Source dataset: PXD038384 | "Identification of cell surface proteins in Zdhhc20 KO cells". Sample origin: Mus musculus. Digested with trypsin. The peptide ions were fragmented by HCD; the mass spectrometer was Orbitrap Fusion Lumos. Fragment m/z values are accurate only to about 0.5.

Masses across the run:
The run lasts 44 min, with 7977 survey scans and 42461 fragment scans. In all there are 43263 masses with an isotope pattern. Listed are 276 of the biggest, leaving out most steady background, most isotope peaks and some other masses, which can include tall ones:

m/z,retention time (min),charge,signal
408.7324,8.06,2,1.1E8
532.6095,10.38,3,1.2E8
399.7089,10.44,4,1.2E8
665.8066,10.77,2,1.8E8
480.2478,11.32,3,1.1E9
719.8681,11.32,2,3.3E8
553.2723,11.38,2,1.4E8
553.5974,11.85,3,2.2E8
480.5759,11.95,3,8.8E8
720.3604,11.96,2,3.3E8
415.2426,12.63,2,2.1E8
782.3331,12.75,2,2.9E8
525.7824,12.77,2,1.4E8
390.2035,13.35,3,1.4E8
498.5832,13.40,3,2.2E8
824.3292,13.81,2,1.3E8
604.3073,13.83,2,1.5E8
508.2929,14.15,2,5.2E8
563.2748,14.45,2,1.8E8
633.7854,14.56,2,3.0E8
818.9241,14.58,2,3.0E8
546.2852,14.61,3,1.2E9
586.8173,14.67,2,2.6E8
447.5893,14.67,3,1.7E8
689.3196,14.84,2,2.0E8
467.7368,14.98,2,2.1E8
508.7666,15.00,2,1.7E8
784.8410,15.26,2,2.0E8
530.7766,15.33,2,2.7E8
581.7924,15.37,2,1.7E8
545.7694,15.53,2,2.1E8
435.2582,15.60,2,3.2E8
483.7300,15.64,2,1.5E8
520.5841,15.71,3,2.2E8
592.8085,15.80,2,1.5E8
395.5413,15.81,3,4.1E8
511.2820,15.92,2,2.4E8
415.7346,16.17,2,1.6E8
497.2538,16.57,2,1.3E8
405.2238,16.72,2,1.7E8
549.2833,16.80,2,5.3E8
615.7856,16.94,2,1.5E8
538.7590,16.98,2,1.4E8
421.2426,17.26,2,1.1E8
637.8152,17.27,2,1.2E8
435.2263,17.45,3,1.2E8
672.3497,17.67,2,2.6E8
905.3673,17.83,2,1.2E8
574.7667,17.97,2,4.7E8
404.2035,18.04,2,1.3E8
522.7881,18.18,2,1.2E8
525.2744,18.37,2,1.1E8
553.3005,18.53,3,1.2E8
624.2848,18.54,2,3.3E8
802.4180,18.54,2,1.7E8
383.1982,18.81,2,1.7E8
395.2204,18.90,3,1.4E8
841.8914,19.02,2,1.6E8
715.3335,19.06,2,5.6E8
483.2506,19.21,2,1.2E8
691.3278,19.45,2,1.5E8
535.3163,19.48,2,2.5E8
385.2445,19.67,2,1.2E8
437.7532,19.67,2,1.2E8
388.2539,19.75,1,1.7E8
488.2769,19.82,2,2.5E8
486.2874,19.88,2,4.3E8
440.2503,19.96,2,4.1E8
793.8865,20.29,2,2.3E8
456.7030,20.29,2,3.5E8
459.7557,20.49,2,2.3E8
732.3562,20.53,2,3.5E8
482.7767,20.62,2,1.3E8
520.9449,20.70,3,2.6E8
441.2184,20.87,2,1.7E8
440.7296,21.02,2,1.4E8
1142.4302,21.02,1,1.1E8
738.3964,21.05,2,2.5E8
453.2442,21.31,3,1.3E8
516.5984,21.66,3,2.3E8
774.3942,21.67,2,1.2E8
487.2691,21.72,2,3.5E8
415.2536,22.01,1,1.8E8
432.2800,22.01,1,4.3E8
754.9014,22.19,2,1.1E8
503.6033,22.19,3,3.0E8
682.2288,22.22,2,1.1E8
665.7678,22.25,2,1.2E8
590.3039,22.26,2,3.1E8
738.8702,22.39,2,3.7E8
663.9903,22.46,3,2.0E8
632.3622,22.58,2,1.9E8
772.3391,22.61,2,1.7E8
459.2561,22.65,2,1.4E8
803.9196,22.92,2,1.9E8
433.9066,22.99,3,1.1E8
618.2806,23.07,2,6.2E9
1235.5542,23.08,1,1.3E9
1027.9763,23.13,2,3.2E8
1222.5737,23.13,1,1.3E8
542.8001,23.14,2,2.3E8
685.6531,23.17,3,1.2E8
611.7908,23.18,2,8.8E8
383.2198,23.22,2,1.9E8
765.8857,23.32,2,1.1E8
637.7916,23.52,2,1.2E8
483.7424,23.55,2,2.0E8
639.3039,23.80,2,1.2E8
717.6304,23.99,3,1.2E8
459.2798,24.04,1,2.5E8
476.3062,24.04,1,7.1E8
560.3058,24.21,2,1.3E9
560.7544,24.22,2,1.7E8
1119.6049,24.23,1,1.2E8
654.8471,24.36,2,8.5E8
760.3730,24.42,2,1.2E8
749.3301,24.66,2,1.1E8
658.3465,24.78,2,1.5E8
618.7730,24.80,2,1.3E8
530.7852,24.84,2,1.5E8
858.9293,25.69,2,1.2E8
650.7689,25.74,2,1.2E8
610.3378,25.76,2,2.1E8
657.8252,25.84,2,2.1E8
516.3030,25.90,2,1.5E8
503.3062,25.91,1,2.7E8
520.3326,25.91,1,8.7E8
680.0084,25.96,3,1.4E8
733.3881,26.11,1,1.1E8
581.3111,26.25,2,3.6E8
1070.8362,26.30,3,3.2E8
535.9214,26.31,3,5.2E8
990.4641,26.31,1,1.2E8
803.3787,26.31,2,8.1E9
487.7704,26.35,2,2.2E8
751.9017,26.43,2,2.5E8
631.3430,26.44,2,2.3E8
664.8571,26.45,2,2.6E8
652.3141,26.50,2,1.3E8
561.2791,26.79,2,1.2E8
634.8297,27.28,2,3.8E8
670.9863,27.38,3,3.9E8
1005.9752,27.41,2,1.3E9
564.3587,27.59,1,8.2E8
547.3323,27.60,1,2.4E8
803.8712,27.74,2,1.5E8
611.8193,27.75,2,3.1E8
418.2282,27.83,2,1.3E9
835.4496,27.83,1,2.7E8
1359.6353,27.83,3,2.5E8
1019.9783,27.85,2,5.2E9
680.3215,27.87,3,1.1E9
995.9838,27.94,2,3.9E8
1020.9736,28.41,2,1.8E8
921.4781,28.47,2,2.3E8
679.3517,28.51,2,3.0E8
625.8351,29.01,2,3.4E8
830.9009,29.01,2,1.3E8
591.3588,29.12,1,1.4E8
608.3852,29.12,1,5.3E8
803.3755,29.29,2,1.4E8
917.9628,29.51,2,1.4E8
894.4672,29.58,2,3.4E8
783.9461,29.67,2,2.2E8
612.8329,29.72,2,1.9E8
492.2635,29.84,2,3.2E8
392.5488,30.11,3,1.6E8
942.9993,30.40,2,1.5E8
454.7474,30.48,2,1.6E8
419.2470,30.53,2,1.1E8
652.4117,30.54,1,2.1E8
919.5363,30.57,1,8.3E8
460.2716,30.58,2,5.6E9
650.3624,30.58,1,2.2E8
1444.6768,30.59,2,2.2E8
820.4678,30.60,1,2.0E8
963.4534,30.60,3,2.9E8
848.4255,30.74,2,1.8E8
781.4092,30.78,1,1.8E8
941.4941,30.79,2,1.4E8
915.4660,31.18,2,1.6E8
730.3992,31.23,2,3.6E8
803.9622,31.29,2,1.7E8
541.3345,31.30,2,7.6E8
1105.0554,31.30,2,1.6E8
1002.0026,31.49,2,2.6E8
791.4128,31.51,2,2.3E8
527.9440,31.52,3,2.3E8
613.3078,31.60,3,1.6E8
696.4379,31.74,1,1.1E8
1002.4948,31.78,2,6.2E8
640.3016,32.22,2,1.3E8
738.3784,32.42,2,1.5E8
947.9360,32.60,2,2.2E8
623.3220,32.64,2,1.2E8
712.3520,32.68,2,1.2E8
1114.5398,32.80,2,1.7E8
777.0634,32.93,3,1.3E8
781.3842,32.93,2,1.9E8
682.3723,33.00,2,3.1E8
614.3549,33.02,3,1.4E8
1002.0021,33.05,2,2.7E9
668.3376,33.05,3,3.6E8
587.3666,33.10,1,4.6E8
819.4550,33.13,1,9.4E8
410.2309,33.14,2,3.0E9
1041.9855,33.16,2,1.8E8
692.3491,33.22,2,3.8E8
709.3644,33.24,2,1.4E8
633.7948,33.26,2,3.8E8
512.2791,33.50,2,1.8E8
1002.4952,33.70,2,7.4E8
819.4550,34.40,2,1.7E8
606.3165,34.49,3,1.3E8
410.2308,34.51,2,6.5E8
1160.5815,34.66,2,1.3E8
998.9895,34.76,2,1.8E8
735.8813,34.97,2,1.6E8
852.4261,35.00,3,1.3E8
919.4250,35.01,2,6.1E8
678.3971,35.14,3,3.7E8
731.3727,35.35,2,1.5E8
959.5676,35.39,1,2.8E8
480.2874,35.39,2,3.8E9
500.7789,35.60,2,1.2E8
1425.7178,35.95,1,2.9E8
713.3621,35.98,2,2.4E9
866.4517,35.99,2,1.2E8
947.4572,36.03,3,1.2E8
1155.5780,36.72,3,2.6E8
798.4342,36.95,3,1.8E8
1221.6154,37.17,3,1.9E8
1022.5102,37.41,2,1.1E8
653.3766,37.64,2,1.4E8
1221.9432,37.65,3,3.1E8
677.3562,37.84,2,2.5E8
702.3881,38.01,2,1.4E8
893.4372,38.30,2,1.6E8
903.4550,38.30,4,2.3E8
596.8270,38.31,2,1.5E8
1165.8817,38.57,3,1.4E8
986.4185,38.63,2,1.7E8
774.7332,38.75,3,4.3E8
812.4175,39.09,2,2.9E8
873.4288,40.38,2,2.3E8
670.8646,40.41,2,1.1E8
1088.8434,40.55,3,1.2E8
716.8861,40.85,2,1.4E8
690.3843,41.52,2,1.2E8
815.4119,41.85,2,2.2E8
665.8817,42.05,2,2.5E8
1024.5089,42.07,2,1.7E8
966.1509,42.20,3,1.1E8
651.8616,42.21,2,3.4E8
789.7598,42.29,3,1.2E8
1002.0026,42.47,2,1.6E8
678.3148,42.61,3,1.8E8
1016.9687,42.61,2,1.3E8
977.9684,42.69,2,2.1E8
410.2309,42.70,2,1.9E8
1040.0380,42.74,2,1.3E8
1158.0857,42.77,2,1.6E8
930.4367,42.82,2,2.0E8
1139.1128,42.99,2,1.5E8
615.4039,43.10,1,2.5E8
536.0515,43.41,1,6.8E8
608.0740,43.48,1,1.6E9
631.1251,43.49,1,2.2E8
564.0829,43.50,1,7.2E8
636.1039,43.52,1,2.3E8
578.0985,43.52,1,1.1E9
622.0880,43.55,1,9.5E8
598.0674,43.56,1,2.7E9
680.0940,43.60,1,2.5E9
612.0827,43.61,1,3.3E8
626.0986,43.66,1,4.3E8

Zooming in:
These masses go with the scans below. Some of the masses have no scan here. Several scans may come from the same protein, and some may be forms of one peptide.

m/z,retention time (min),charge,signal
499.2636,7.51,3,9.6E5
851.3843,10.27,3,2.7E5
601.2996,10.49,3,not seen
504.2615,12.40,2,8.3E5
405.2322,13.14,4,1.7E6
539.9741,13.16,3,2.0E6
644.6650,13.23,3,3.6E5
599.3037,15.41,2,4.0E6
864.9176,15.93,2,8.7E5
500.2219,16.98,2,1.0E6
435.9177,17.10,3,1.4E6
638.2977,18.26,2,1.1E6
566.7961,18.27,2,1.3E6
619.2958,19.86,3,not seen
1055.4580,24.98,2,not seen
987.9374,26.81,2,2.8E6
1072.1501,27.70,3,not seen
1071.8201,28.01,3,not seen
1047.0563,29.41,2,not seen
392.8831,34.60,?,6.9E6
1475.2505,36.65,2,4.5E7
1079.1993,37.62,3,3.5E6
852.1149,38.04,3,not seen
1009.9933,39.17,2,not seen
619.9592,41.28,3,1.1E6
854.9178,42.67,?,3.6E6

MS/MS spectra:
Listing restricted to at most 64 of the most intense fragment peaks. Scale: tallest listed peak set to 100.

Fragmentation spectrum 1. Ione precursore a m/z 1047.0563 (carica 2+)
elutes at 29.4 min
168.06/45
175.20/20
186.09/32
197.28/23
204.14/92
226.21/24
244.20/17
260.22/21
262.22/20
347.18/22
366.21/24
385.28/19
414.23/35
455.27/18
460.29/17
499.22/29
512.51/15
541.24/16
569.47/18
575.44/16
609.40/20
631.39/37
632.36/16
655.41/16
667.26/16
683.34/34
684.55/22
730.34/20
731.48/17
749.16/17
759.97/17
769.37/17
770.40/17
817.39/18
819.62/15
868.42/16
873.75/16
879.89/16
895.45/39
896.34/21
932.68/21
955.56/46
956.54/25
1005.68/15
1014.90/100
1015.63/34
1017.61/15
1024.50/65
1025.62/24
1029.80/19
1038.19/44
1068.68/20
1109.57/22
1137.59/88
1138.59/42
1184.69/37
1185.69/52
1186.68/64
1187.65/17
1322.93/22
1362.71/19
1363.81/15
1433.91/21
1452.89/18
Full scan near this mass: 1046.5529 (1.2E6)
Best hit: LDRNPSPDELPQVGNLSLK picked at isotope +1, probability 99%
Explained peaks: 260.22 y(2); 347.18 y(3); 460.29 y(4); 631.39 y(6); 730.34 y(7); 955.56 y(9); 1068.68 y(10); 749.16 y(14)^2+; 932.68 y(17)^2+; 385.28 b(3); 499.22 b(4); 683.34 b(6); 895.45 b(8); 1024.50 b(9); 1137.59 b(10); 569.47 b(10)^2+; 1362.71 b(12); 759.97 b(14)^2+; 655.41 a(6); 1109.57 a(10); 632.36 y(6) isotope; 896.34 b(8) isotope; 956.54 y(9) isotope; 1025.62 b(9) isotope; 1138.59 b(10) isotope; 1363.81 b(12) isotope

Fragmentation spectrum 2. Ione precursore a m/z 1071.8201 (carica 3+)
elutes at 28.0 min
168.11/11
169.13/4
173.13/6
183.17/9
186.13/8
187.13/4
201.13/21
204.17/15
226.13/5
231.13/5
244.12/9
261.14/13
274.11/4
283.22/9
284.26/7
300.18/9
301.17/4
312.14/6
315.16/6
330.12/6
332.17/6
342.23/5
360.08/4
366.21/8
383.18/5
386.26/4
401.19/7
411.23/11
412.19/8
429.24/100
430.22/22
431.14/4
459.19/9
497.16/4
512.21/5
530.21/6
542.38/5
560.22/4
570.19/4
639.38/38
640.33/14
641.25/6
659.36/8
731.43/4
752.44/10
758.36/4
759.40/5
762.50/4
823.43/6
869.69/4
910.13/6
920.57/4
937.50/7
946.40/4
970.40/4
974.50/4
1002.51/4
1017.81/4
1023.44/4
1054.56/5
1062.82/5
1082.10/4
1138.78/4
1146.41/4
Best hit: AEVTEEVEDGKEEDEEEEAENALPIPANK, probability 99%
Explained peaks: 261.14 y(2); 332.17 y(3); 429.24 y(4); 542.38 y(5); 639.38 y(6); 752.44 y(7); 823.43 y(8); 937.50 y(9); 201.13 b(2); 300.18 b(3); 401.19 b(4); 530.21 b(5); 659.36 b(6); 758.36 b(7); 1002.51 b(9); 244.12 y(2)-NH3; 315.16 y(3)-NH3; 411.23 y(4)-H2O; 183.17 b(2)-H2O; 383.18 b(4)-H2O; 512.21 b(5)-H2O; 173.13 a(2); 430.22 y(4) isotope; 640.33 y(6) isotope

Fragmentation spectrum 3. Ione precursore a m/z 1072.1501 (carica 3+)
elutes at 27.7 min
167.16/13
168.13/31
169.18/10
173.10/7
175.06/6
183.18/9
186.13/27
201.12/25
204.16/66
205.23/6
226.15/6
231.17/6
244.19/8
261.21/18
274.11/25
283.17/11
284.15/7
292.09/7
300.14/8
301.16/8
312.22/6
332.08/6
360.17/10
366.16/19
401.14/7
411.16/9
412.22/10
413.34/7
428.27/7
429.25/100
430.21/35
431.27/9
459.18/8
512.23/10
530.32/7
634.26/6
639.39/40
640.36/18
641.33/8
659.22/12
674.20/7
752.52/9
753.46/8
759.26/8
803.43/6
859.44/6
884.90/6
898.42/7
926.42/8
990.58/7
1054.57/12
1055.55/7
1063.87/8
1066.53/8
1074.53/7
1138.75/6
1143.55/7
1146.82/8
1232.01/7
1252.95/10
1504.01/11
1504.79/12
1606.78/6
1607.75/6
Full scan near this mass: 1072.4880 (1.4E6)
Best hit: AEVTEEVEDGKEEDEEEEAEN[Deamidated]ALPIPANK, probability 45% or AEVTEEVEDGKEEDEEEEAENALPIPANK picked at isotope +1, probability 30%
Either deamidation, or the instrument picked a heavier isotope.
Explained peaks, taking the likeliest candidate: 261.21 y(2); 332.08 y(3); 429.25 y(4); 639.39 y(6); 752.52 y(7); 1138.75 y(11); 634.26 y(12)^2+; 201.12 b(2); 300.14 b(3); 401.14 b(4); 530.32 b(5); 659.22 b(6); 1074.53 b(19)^2+; 1232.01 b(22)^2+; 244.19 y(2)-NH3; 411.16 y(4)-H2O; 183.18 b(2)-H2O; 283.17 b(3)-NH3; 512.23 b(5)-H2O; 173.10 a(2); 859.44 a(8); 412.22 y(4)-NH3 or y(8)^2+; 430.21 y(4) isotope; 640.36 y(6) isotope

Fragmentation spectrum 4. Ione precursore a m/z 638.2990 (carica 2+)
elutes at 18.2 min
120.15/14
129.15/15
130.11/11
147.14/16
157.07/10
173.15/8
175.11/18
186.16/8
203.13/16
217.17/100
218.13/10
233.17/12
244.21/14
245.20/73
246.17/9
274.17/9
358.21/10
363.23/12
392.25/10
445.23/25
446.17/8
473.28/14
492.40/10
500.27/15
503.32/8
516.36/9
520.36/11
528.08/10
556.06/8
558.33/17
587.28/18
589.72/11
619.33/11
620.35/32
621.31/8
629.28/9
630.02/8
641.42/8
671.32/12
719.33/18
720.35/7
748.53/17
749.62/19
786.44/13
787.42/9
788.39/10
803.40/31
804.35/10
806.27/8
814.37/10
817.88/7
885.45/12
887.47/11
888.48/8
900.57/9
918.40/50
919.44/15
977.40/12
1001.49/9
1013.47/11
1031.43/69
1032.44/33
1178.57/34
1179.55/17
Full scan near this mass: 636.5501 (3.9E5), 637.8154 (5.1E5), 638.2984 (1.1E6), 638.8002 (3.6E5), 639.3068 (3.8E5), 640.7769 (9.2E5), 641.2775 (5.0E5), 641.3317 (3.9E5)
Best hit: PFLDSESHSEK, probability 99%
Explained peaks: 147.14 y(1); 363.23 y(3); 500.27 y(4); 587.28 y(5); 803.40 y(7); 918.40 y(8); 1031.43 y(9); 516.36 y(9)^2+; 1178.57 y(10); 245.20 b(2); 358.21 b(3); 473.28 b(4); 129.15 y(1)-H2O; 1013.47 y(9)-H2O; 671.32 b(6)-H2O; 217.17 a(2); 445.23 a(4); 885.45 a(8); 629.28 precursor-H2O^2+; 630.02 precursor-NH3^2+; 120.15 imm(F); 804.35 y(7) isotope; 919.44 y(8) isotope; 1032.44 y(9) isotope; 1179.55 y(10) isotope

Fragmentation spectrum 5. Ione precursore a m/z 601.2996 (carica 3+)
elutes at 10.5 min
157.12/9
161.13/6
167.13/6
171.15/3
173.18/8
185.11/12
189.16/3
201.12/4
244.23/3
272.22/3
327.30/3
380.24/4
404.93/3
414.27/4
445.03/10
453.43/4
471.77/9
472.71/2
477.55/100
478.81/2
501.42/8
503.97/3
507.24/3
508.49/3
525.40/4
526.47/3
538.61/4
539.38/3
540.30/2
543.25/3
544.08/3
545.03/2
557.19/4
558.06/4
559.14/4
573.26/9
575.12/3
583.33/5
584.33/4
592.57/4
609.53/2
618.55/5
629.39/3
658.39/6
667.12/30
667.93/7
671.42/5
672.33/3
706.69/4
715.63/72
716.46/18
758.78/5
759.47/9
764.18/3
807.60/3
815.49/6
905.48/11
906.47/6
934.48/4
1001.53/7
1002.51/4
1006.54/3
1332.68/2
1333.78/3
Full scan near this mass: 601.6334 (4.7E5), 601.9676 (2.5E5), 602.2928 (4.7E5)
Best hit: TSPSPPTQTPHQEAAPR, probability 99%
Explained peaks: 414.27 y(4); 543.25 y(5); 671.42 y(6); 905.48 y(8); 453.43 y(8)^2+; 1006.54 y(9); 503.97 y(9)^2+; 618.55 y(11)^2+; 1332.68 y(12); 667.12 y(12)^2+; 715.63 y(13)^2+; 477.55 y(13)^3+; 807.60 y(15)^2+; 189.16 b(2); 157.12 y(1)-H2O; 171.15 b(2)-H2O; 161.13 a(2); 445.03 y(12)^3+ or y(8)-NH3^2+; 672.33 y(6) isotope; 906.47 y(8) isotope

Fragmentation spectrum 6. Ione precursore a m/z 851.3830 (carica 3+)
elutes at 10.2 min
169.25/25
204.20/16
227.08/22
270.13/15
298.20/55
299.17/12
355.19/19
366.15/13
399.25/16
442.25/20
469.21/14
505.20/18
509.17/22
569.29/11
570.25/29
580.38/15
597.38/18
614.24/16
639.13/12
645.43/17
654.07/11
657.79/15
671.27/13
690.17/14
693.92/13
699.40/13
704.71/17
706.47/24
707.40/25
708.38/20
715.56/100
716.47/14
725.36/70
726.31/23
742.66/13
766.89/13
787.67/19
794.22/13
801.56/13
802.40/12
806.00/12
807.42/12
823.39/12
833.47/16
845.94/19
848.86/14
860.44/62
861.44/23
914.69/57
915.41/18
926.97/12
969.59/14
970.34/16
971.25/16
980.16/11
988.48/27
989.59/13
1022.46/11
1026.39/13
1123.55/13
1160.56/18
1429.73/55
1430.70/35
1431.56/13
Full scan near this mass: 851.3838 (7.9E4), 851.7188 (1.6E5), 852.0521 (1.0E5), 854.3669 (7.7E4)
Best hit: not identified

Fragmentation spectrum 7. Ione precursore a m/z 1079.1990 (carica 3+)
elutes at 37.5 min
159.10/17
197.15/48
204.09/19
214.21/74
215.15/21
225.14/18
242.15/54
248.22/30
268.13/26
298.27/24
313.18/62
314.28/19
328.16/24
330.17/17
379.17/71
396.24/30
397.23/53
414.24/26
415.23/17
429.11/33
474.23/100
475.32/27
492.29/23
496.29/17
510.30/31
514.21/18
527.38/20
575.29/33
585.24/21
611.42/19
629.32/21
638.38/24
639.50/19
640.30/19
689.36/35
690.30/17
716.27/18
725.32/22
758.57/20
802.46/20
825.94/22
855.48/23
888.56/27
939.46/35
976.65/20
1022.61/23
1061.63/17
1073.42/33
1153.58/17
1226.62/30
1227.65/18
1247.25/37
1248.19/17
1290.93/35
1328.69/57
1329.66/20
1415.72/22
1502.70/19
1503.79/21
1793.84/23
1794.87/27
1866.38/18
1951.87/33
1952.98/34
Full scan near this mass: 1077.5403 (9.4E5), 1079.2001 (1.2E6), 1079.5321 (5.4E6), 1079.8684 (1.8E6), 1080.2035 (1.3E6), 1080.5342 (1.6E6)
Best hit: QLATLESPTVMLSAGSFSSPYEHLSQPETK, probability 99%
Explained peaks: 248.22 y(2); 474.23 y(4); 689.36 y(6); 802.46 y(7); 939.46 y(8); 1328.69 y(11); 1415.72 y(12); 1502.70 y(13); 1793.84 y(16); 1951.87 y(18); 976.65 y(18)^2+; 1247.25 y(23)^2+; 1290.93 y(24)^2+; 242.15 b(2); 313.18 b(3); 414.24 b(4); 527.38 b(5); 585.24 y(5)-NH3; 888.56 y(16)-H2O^2+; 225.14 b(2)-NH3; 396.24 b(4)-H2O; 397.23 b(4)-NH3; 510.30 b(5)-NH3; 638.38 b(6)-H2O; 725.32 b(7)-H2O; 1022.61 b(10)-H2O; 1153.58 b(11)-H2O; 214.21 a(2); 1073.42 precursor-H2O^3+; 475.32 y(4) isotope; 690.30 y(6) isotope; 1329.66 y(11) isotope; 1503.79 y(13) isotope; 1794.87 y(16) isotope; 1952.98 y(18) isotope

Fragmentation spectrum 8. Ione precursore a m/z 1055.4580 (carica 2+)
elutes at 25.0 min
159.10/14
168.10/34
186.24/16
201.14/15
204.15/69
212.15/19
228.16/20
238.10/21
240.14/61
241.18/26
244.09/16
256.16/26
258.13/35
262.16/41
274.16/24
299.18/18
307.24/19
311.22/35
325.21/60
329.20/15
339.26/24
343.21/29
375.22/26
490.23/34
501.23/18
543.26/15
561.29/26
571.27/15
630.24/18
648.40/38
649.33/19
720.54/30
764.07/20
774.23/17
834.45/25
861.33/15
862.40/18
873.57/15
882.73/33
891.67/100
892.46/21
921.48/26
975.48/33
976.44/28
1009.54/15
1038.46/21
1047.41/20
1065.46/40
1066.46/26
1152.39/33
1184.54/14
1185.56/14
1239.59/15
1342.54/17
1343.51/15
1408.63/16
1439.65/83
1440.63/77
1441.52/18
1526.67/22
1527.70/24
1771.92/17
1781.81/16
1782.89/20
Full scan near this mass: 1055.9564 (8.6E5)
Best hit: EQAPGTSPCSSGSSWSADLDK, probability 99%
Explained peaks: 262.16 y(2); 375.22 y(3); 490.23 y(4); 561.29 y(5); 648.40 y(6); 834.45 y(7); 921.48 y(8); 1065.46 y(10); 1152.39 y(11); 1239.59 y(12); 1342.54 y(13); 1439.65 y(14); 720.54 y(14)^2+; 1526.67 y(15); 764.07 y(15)^2+; 1781.81 y(18); 891.67 y(18)^2+; 258.13 b(2); 329.20 b(3); 244.09 y(2)-H2O; 543.26 y(5)-H2O; 630.24 y(6)-H2O; 240.14 b(2)-H2O; 311.22 b(3)-H2O; 159.10 imm(W); 649.33 y(6) isotope; 1066.46 y(10) isotope; 1343.51 y(13) isotope; 1440.63 y(14) isotope; 1527.70 y(15) isotope; 1782.89 y(18) isotope

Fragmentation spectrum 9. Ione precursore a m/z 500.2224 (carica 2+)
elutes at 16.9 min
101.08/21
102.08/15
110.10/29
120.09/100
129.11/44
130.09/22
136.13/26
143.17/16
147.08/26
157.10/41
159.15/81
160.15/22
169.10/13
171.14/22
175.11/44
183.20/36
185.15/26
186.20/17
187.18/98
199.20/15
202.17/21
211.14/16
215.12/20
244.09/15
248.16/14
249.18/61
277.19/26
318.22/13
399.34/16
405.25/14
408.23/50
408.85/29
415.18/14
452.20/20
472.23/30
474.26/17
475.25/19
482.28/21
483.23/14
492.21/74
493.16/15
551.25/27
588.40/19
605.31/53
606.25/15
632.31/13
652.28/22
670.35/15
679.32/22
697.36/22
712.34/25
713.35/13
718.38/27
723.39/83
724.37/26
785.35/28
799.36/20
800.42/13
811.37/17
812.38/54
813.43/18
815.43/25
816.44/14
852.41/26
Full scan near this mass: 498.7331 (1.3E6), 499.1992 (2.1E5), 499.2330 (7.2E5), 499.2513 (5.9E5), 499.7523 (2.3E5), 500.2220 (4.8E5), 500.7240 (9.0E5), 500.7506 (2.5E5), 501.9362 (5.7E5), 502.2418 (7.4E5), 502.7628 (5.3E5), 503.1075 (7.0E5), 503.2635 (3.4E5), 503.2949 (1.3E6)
Best hit: FECQPGYR, probability 98%
Explained peaks: 175.11 y(1); 492.21 y(4); 723.39 y(6); 852.41 y(7); 277.19 b(2); 605.31 b(5); 157.10 y(1)-H2O; 475.25 y(4)-NH3; 249.18 a(2); 136.13 imm(Y); 493.16 y(4) isotope; 606.25 b(5) isotope; 724.37 y(6) isotope

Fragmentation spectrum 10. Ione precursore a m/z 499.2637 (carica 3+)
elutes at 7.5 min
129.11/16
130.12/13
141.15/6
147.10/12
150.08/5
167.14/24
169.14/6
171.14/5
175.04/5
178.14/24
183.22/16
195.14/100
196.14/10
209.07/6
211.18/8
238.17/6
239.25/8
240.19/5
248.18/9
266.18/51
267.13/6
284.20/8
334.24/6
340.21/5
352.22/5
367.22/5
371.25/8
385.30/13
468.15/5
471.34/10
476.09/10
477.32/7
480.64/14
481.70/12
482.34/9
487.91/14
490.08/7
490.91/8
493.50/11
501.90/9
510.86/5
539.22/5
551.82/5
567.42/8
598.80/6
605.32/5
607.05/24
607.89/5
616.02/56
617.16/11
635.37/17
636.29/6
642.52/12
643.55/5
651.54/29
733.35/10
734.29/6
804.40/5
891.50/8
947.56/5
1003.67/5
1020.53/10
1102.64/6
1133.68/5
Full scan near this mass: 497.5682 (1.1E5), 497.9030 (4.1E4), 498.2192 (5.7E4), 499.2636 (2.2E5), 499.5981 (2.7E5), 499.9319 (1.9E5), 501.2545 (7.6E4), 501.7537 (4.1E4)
Best hit: GHAPLEQQHITHK, probability 99%
Explained peaks: 147.10 y(1); 284.20 y(2); 385.30 y(3); 635.37 y(5); 891.50 y(7); 1020.53 y(8); 510.86 y(8)^2+; 1133.68 y(9); 567.42 y(9)^2+; 616.02 y(10)^2+; 651.54 y(11)^2+; 480.64 y(12)^3+; 195.14 b(2); 266.18 b(3); 605.32 b(6); 733.35 b(7); 129.11 y(1)-H2O; 501.90 y(8)-H2O^2+; 642.52 y(11)-H2O^2+; 248.18 b(3)-H2O; 167.14 a(2); 238.17 a(3); 607.05 b(11)^2+ or y(10)-H2O^2+; 493.50 precursor-H2O^3+; 636.29 y(5) isotope; 734.29 b(7) isotope

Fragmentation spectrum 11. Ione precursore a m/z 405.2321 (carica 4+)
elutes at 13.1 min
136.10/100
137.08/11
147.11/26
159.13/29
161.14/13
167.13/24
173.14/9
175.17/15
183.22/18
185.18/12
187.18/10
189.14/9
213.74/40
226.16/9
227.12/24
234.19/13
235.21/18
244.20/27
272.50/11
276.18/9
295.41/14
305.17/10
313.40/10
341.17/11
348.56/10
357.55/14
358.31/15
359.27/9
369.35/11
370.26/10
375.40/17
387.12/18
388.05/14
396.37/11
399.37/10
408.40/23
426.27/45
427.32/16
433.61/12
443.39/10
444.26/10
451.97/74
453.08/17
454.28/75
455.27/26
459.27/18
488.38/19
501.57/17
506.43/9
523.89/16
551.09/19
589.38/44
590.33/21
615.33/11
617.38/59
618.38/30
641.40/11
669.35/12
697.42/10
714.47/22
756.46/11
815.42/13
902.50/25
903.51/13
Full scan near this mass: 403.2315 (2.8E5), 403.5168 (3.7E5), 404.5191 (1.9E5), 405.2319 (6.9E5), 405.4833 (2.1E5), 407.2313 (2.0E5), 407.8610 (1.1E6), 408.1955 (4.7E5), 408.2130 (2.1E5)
Best hit: SRPIYVSTVRPQSK, probability 99%
Explained peaks: 147.11 y(1); 234.19 y(2); 459.27 y(4); 615.33 y(5); 714.47 y(6); 815.42 y(7); 408.40 y(7)^2+; 902.50 y(8); 451.97 y(8)^2+; 501.57 y(9)^2+; 244.20 b(2); 341.17 b(3); 454.28 b(4); 617.38 b(5); 697.42 y(6)-NH3; 226.16 b(2)-H2O; 227.12 b(2)-NH3; 589.38 a(5); 426.27 a(4) or y(11)^3+; 136.10 imm(Y); 455.27 b(4) isotope; 618.38 b(5) isotope; 903.51 y(8) isotope

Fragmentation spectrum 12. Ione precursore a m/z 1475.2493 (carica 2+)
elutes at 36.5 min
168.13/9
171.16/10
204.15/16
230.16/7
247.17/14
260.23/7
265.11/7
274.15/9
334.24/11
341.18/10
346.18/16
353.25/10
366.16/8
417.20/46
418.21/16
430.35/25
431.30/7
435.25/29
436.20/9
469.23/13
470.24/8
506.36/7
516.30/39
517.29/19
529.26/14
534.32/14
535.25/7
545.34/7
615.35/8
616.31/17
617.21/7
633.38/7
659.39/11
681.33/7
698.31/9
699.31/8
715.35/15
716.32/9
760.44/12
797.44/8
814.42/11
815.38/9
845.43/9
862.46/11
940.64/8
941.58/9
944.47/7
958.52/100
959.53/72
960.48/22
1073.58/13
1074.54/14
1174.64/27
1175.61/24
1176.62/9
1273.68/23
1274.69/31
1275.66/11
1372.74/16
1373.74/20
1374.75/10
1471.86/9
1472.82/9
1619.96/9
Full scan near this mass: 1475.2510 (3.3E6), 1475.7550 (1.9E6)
Best hit: not identified

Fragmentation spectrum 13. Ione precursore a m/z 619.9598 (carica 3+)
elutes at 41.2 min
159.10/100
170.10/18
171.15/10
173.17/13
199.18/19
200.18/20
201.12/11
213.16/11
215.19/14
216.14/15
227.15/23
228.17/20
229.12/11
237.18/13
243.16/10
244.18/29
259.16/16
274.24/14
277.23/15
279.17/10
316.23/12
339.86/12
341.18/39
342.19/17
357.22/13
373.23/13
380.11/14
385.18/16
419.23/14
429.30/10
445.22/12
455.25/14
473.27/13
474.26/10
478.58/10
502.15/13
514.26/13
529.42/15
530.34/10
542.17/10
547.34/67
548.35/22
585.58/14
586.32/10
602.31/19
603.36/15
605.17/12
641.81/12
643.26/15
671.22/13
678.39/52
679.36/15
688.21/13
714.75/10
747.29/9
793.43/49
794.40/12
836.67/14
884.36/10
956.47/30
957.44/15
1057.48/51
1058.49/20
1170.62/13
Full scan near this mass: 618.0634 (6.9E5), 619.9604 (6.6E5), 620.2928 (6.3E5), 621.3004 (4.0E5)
Best hit: WGWEEITYDMPFRK, probability 99%
Explained peaks: 547.34 y(4); 274.24 y(4)^2+; 678.39 y(5); 339.86 y(5)^2+; 793.43 y(6); 956.47 y(7); 1057.48 y(8); 1170.62 y(9); 836.67 y(13)^2+; 244.18 b(2); 688.21 b(5); 884.36 b(7)-H2O; 216.14 a(2); 529.42 y(8)^2+ or y(4)-H2O; 159.10 imm(W); 548.35 y(4) isotope; 679.36 y(5) isotope; 794.40 y(6) isotope; 957.44 y(7) isotope; 1058.49 y(8) isotope

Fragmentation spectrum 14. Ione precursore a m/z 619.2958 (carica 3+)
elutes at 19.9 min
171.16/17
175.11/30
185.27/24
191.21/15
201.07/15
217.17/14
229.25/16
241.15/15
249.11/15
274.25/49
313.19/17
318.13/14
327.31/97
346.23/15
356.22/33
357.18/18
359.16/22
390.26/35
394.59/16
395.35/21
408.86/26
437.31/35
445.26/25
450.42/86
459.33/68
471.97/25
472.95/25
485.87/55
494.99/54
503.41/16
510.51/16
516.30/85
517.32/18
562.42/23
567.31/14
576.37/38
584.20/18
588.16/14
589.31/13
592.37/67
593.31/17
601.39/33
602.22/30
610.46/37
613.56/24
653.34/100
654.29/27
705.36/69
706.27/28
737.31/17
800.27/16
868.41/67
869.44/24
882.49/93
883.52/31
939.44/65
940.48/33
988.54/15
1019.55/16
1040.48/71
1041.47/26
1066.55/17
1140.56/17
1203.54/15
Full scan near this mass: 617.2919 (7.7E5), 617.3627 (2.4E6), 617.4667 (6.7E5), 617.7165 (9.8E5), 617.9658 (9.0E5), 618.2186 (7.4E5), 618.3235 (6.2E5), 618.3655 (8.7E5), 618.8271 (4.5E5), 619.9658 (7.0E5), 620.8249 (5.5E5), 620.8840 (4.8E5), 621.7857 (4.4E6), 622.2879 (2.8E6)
Best hit: RMVEHYTAYLSDNTR, probability 99%
Explained peaks: 175.11 y(1); 390.26 y(3); 592.37 y(5); 705.36 y(6); 868.41 y(7); 939.44 y(8); 1040.48 y(9); 1203.54 y(10); 516.30 b(4); 653.34 b(5); 327.31 b(5)^2+; 408.86 b(6)^2+; 459.33 b(7)^2+; 988.54 b(8); 494.99 b(8)^2+; 576.37 b(9)^2+; 450.42 b(7)-H2O^2+; 485.87 b(8)-H2O^2+; 359.16 a(3); 567.31 b(9)-H2O^2+ or y(14)^3+; 613.56 precursor-H2O^3+; 517.32 b(4) isotope; 593.31 y(5) isotope; 654.29 b(5) isotope; 706.27 y(6) isotope; 869.44 y(7) isotope; 940.48 y(8) isotope; 1041.47 y(9) isotope

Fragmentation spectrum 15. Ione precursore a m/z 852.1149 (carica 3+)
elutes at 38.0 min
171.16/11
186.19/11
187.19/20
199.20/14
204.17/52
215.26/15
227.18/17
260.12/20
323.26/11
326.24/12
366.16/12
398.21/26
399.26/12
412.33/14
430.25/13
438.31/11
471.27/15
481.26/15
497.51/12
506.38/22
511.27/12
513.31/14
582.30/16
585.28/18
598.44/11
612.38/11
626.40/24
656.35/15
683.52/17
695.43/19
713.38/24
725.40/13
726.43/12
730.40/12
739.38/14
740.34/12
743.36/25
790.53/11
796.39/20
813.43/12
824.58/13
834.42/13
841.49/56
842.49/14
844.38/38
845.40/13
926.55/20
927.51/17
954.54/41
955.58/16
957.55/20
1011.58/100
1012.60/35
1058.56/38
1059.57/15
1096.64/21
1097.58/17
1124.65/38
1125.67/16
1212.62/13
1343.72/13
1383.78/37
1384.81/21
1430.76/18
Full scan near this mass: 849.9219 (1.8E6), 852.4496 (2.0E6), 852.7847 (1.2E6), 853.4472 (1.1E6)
Best hit: NLREISQLGISGDITLTSANHAMI, probability 99%
Explained peaks: 471.27 y(4); 585.28 y(5); 656.35 y(6); 743.36 y(7); 844.38 y(8); 957.55 y(9); 1058.56 y(10); 1343.72 y(13); 1430.76 y(14); 513.31 b(4); 626.40 b(5); 713.38 b(6); 841.49 b(7); 954.54 b(8); 1011.58 b(9); 506.38 b(9)^2+; 1124.65 b(10); 1383.78 b(13); 725.40 y(7)-H2O; 366.16 b(3)-H2O; 695.43 b(6)-H2O; 683.52 b(13)-H2O^2+; 790.53 b(15)-H2O^2+; 813.43 a(7); 926.55 a(8); 1096.64 a(10); 842.49 b(7) isotope; 845.40 y(8) isotope; 955.58 b(8) isotope; 1012.60 b(9) isotope; 1059.57 y(10) isotope; 1125.67 b(10) isotope; 1384.81 b(13) isotope

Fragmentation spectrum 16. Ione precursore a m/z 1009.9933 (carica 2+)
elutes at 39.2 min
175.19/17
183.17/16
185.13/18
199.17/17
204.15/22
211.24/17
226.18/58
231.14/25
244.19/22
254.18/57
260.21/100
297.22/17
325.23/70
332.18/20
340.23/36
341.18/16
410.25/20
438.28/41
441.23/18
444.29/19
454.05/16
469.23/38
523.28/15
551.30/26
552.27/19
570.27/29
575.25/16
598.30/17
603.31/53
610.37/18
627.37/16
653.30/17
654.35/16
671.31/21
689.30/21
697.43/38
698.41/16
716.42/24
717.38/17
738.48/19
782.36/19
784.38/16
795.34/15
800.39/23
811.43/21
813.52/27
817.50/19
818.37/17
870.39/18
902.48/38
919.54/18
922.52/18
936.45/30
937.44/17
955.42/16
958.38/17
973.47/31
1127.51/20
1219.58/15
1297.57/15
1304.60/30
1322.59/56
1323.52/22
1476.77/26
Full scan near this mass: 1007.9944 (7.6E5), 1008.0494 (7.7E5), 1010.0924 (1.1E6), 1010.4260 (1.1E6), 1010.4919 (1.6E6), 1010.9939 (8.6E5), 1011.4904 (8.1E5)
Best hit: FTTPIEETGGEGCPGVALIQ, probability 90%
Explained peaks: 260.21 y(2); 444.29 y(4); 697.43 y(7); 689.30 b(6); 818.37 b(7); 919.54 b(8); 1219.58 b(12); 1322.59 b(13); 1476.77 b(15); 782.36 y(8)-H2O; 231.14 b(2)-H2O; 332.18 b(3)-H2O; 671.31 b(6)-H2O; 958.38 b(9)-H2O; 1304.60 b(13)-H2O; 800.39 b(7)-H2O or y(8); 698.41 y(7) isotope; 1323.52 b(13) isotope

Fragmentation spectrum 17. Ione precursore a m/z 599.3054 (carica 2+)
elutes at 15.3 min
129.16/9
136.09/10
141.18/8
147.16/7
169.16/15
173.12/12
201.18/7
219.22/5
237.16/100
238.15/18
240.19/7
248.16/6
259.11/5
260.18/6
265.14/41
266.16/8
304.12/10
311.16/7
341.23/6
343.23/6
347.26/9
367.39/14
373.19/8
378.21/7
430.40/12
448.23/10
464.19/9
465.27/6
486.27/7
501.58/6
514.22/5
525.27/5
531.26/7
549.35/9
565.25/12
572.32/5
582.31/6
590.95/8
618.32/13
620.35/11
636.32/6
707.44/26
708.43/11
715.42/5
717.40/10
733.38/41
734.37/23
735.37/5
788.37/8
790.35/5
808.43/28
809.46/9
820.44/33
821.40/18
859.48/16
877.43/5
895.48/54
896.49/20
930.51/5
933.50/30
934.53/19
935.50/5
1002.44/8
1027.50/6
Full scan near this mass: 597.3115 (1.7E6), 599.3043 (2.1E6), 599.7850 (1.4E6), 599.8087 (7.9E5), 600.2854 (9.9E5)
Best hit: TYLSPATSETK, probability 99%
Explained peaks: 147.16 y(1); 248.16 y(2); 464.19 y(4); 565.25 y(5); 636.32 y(6); 733.38 y(7); 367.39 y(7)^2+; 820.44 y(8); 933.50 y(9); 265.14 b(2); 378.21 b(3); 465.27 b(4); 129.16 y(1)-H2O; 618.32 y(6)-H2O; 715.42 y(7)-H2O; 448.23 b(4)-NH3; 237.16 a(2); 136.09 imm(Y); 934.53 y(9) isotope

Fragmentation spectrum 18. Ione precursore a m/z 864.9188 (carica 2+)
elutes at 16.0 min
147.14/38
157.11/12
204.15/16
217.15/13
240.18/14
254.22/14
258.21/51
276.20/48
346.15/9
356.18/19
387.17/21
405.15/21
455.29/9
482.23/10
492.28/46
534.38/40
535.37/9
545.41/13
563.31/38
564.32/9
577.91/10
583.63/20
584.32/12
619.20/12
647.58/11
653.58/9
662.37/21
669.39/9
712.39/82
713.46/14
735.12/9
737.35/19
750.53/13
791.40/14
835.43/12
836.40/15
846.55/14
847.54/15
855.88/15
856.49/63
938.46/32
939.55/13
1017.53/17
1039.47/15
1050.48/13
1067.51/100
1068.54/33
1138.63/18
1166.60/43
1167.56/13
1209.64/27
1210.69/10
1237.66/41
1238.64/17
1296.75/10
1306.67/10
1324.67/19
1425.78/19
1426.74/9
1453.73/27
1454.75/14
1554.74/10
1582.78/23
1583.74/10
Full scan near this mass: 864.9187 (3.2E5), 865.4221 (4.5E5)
Best hit: RPEVTEPEEVASEEK, probability 99%
Explained peaks: 147.14 y(1); 276.20 y(2); 405.15 y(3); 492.28 y(4); 563.31 y(5); 662.37 y(6); 791.40 y(7); 1017.53 y(9); 254.22 b(2); 482.23 b(4); 712.39 b(6); 938.46 b(8); 1067.51 b(9); 534.38 b(9)^2+; 1166.60 b(10); 1237.66 b(11); 1324.67 b(12); 1453.73 b(13); 1582.78 b(14); 258.21 y(2)-H2O; 1050.48 b(9)-NH3; 1306.67 b(12)-H2O; 1138.63 a(10); 1209.64 a(11); 387.17 y(3)-H2O or y(7)-H2O^2+; 1554.74 y(14)-H2O or a(14); 855.88 precursor-H2O^2+; 564.32 y(5) isotope; 713.46 b(6) isotope; 939.55 b(8) isotope; 1068.54 b(9) isotope; 1167.56 b(10) isotope; 1238.64 b(11) isotope; 1454.75 b(13) isotope; 1583.74 b(14) isotope

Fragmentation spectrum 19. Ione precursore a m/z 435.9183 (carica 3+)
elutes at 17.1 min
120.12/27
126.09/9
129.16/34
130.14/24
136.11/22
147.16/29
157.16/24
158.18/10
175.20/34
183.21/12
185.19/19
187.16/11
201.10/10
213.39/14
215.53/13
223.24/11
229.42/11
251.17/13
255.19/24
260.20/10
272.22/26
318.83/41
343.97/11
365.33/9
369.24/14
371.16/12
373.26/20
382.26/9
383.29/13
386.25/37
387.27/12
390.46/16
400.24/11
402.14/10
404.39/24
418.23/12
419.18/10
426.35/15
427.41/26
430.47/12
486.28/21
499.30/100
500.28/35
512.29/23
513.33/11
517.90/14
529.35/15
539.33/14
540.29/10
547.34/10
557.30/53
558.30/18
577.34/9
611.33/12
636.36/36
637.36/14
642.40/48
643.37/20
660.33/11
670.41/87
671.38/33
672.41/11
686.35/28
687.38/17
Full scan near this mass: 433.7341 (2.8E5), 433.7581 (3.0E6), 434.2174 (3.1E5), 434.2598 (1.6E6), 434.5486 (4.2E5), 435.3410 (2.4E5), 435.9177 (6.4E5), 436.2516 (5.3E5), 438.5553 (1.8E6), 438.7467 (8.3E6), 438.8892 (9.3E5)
Best hit: TRDIALHLNPR, probability 99%
Explained peaks: 175.20 y(1); 272.22 y(2); 386.25 y(3); 499.30 y(4); 636.36 y(5); 318.83 y(5)^2+; 373.26 b(3); 187.16 b(3)^2+; 486.28 b(4); 557.30 b(5); 670.41 b(6); 404.39 b(7)^2+; 517.90 b(9)^2+; 157.16 y(1)-H2O; 255.19 y(2)-NH3; 369.24 y(3)-NH3; 539.33 b(5)-H2O; 387.27 y(3) isotope; 500.28 y(4) isotope; 558.30 b(5) isotope; 637.36 y(5) isotope; 671.38 b(6) isotope

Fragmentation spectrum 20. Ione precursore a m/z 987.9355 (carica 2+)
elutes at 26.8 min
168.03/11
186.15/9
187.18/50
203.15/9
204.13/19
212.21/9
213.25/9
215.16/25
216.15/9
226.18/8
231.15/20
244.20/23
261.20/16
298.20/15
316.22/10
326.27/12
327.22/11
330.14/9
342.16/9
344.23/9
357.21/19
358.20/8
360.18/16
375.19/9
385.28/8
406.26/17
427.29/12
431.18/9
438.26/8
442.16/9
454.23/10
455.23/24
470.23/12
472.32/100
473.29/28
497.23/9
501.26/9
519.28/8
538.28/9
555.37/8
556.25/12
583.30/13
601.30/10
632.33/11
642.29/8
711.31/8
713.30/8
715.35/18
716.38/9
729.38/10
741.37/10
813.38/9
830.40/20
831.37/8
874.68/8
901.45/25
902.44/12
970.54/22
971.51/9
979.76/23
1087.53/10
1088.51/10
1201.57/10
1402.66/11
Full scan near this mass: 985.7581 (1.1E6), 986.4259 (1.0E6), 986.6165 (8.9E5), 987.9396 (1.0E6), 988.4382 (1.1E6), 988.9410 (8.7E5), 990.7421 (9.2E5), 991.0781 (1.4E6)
Best hit: TLTEEAENWADNEPNNK, probability 99%
Explained peaks: 261.20 y(2); 375.19 y(3); 472.32 y(4); 601.30 y(5); 715.35 y(6); 830.40 y(7); 901.45 y(8); 1087.53 y(9); 1201.57 y(10); 215.16 b(2); 316.22 b(3); 244.20 y(2)-NH3; 357.21 y(3)-H2O; 454.23 y(4)-H2O; 455.23 y(4)-NH3; 583.30 y(5)-H2O; 813.38 y(7)-NH3; 298.20 b(3)-H2O; 427.29 b(4)-H2O; 556.25 b(5)-H2O; 187.18 a(2); 473.29 y(4) isotope; 716.38 y(6) isotope; 831.37 y(7) isotope; 902.44 y(8) isotope

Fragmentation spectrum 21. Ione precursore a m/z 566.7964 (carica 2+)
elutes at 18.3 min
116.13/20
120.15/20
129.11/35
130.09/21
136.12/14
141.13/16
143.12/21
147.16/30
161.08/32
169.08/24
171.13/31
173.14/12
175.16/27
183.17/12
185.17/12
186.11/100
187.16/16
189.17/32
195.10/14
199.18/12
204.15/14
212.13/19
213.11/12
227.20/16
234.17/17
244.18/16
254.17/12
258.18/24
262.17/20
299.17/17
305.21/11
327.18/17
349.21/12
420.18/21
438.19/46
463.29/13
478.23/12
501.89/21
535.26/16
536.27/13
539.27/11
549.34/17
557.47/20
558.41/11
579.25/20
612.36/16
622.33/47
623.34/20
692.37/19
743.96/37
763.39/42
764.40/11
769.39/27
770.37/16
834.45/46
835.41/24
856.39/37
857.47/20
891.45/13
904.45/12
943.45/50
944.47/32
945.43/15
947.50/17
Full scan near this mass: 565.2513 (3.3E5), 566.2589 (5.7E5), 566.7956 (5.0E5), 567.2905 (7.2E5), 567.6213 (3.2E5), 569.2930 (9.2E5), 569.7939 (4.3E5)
Best hit: ANIAAITESDK, probability 99%
Explained peaks: 147.16 y(1); 262.17 y(2); 349.21 y(3); 478.23 y(4); 579.25 y(5); 692.37 y(6); 763.39 y(7); 834.45 y(8); 947.50 y(9); 186.11 b(2); 299.17 b(3); 129.11 y(1)-H2O; 244.18 y(2)-H2O; 169.08 b(2)-NH3; 764.40 y(7) isotope; 835.41 y(8) isotope

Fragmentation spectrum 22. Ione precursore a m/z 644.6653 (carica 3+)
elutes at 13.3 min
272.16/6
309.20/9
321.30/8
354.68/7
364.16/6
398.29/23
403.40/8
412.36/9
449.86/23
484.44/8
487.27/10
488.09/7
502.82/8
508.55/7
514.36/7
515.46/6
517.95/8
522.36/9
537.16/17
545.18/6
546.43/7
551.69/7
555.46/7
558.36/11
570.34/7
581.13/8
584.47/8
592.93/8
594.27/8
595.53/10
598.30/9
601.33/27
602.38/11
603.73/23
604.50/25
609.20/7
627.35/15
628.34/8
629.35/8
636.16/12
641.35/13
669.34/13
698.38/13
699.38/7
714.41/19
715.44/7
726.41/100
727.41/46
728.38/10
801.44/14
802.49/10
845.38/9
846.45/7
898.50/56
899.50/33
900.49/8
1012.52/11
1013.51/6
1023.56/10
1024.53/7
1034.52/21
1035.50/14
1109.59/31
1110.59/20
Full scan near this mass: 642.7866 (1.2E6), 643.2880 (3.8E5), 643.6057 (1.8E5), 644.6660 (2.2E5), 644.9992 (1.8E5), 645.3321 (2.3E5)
Best hit: ARQAGGGAGPPNPSLNGSAPR, probability 99%
Explained peaks: 272.16 y(2); 487.27 y(5); 601.33 y(6); 714.41 y(7); 801.44 y(8); 898.50 y(9); 449.86 y(9)^2+; 1012.52 y(10); 1109.59 y(11); 555.46 y(11)^2+; 603.73 y(12)^2+; 598.30 b(7); 669.34 b(8); 726.41 b(9); 412.36 b(10)^2+; 1034.52 b(12); 517.95 b(12)^2+; 546.43 y(11)-H2O^2+; 403.40 b(10)-H2O^2+; 570.34 a(7); 641.35 a(8); 698.38 a(9); 602.38 y(6) isotope; 715.44 y(7) isotope; 727.41 b(9) isotope; 899.50 y(9) isotope; 1013.51 y(10) isotope; 1035.50 b(12) isotope; 1110.59 y(11) isotope

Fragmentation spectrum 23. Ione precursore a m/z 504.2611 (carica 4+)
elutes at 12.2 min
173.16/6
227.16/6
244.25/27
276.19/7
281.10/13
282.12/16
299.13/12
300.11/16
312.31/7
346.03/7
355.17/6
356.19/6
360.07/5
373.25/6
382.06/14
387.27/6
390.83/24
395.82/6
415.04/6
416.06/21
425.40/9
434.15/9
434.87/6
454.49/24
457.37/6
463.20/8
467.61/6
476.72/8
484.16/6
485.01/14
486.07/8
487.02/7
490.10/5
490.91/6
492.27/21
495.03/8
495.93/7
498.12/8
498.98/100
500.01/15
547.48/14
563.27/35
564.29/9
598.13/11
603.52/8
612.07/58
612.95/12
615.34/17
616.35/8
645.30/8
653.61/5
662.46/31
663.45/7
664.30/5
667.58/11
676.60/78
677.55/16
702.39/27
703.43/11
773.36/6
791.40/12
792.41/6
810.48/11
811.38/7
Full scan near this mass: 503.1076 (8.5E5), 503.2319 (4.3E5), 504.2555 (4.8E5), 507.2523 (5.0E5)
Best hit: RKRPEVTEPEEVASEEK picked at isotope +1, probability 99%
Explained peaks: 276.19 y(2); 492.27 y(4); 563.27 y(5); 282.12 y(5)^2+; 662.46 y(6); 791.40 y(7); 498.98 b(8)^2+; 547.48 b(9)^2+; 612.07 b(10)^2+; 676.60 b(11)^2+; 645.30 y(6)-NH3; 773.36 y(7)-H2O; 667.58 b(5) or b(11)-H2O^2+; 564.29 y(5) isotope; 663.45 y(6) isotope; 792.41 y(7) isotope

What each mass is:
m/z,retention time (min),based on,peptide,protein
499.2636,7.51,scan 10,GHAPLEQQHITHK,Cachd1
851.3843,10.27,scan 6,not assigned,-
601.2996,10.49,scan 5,TSPSPPTQTPHQEAAPR,Slc4a2
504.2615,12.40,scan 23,RKRPEVTEPEEVASEEK picked at isotope +1,Slc16a3
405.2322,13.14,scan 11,SRPIYVSTVRPQSK,Cachd1
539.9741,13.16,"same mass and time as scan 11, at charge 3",SRPIYVSTVRPQSK,Cachd1
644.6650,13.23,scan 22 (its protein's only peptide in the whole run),ARQAGGGAGPPNPSLNGSAPR,Shc1 (rests on one peptide)
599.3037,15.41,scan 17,TYLSPATSETK,Cachd1
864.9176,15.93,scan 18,RPEVTEPEEVASEEK,Slc16a3
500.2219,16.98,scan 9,FECQPGYR,Selp
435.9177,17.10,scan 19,TRDIALHLNPR,Lgals8
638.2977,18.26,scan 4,PFLDSESHSEK,Cd14
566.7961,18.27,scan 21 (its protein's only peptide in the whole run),ANIAAITESDK,Bace1 (rests on one peptide)
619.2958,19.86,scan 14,RMVEHYTAYLSDNTR,Cachd1
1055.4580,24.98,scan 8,EQAPGTSPCSSGSSWSADLDK,Tnfrsf12a
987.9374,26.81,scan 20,TLTEEAENWADNEPNNK,Selp
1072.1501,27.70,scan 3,AEVTEEVEDGKEEDEEEEAEN[Deamidated]ALPIPANK (only a guess),"Slk, if the peptide is right"
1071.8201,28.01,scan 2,AEVTEEVEDGKEEDEEEEAENALPIPANK,Slk
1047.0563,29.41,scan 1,LDRNPSPDELPQVGNLSLK picked at isotope +1,Cd14
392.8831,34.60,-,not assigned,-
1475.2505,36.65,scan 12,not assigned,-
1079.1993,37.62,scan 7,QLATLESPTVMLSAGSFSSPYEHLSQPETK,Cachd1
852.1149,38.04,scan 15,NLREISQLGISGDITLTSANHAMI,Lgals3
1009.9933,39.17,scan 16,FTTPIEETGGEGCPGVALIQ,Tnfrsf12a
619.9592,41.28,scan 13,WGWEEITYDMPFRK,Lgals8
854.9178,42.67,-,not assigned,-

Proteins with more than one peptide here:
- Scans 1 and 4: 2 peptides of Monocyte differentiation antigen CD14 (Cd14, P10810). These scans cover residues 303-321 and 324-334 of its 366 residues.
- Scans 7, 10, 11, 14 and 17: 5 peptides of VWFA and cache domain-containing protein 1 (Cachd1, Q6PDJ1). These scans cover residues 228-241, 298-308, 660-704 and 872-884 of its 1288 residues.
- Scans 8 and 16: 2 peptides of Tumor necrosis factor receptor superfamily member 12A (Tnfrsf12a, Q9CR75). These scans cover residues 28-48 and 110-129 of its 129 residues.
- Scans 9 and 20: 2 peptides of P-selectin (Selp, Q01102). These scans cover residues 109-125 and 290-297 of its 768 residues.
- Scans 13 and 19: 2 peptides of Galectin-8 (Lgals8, Q9JL15). These scans cover residues 85-98 and 222-232 of its 316 residues.
- Scans 18 and 23: 2 peptides of Monocarboxylate transporter 4 (Slc16a3, P57787). These scans cover residues 417-433 of its 470 residues.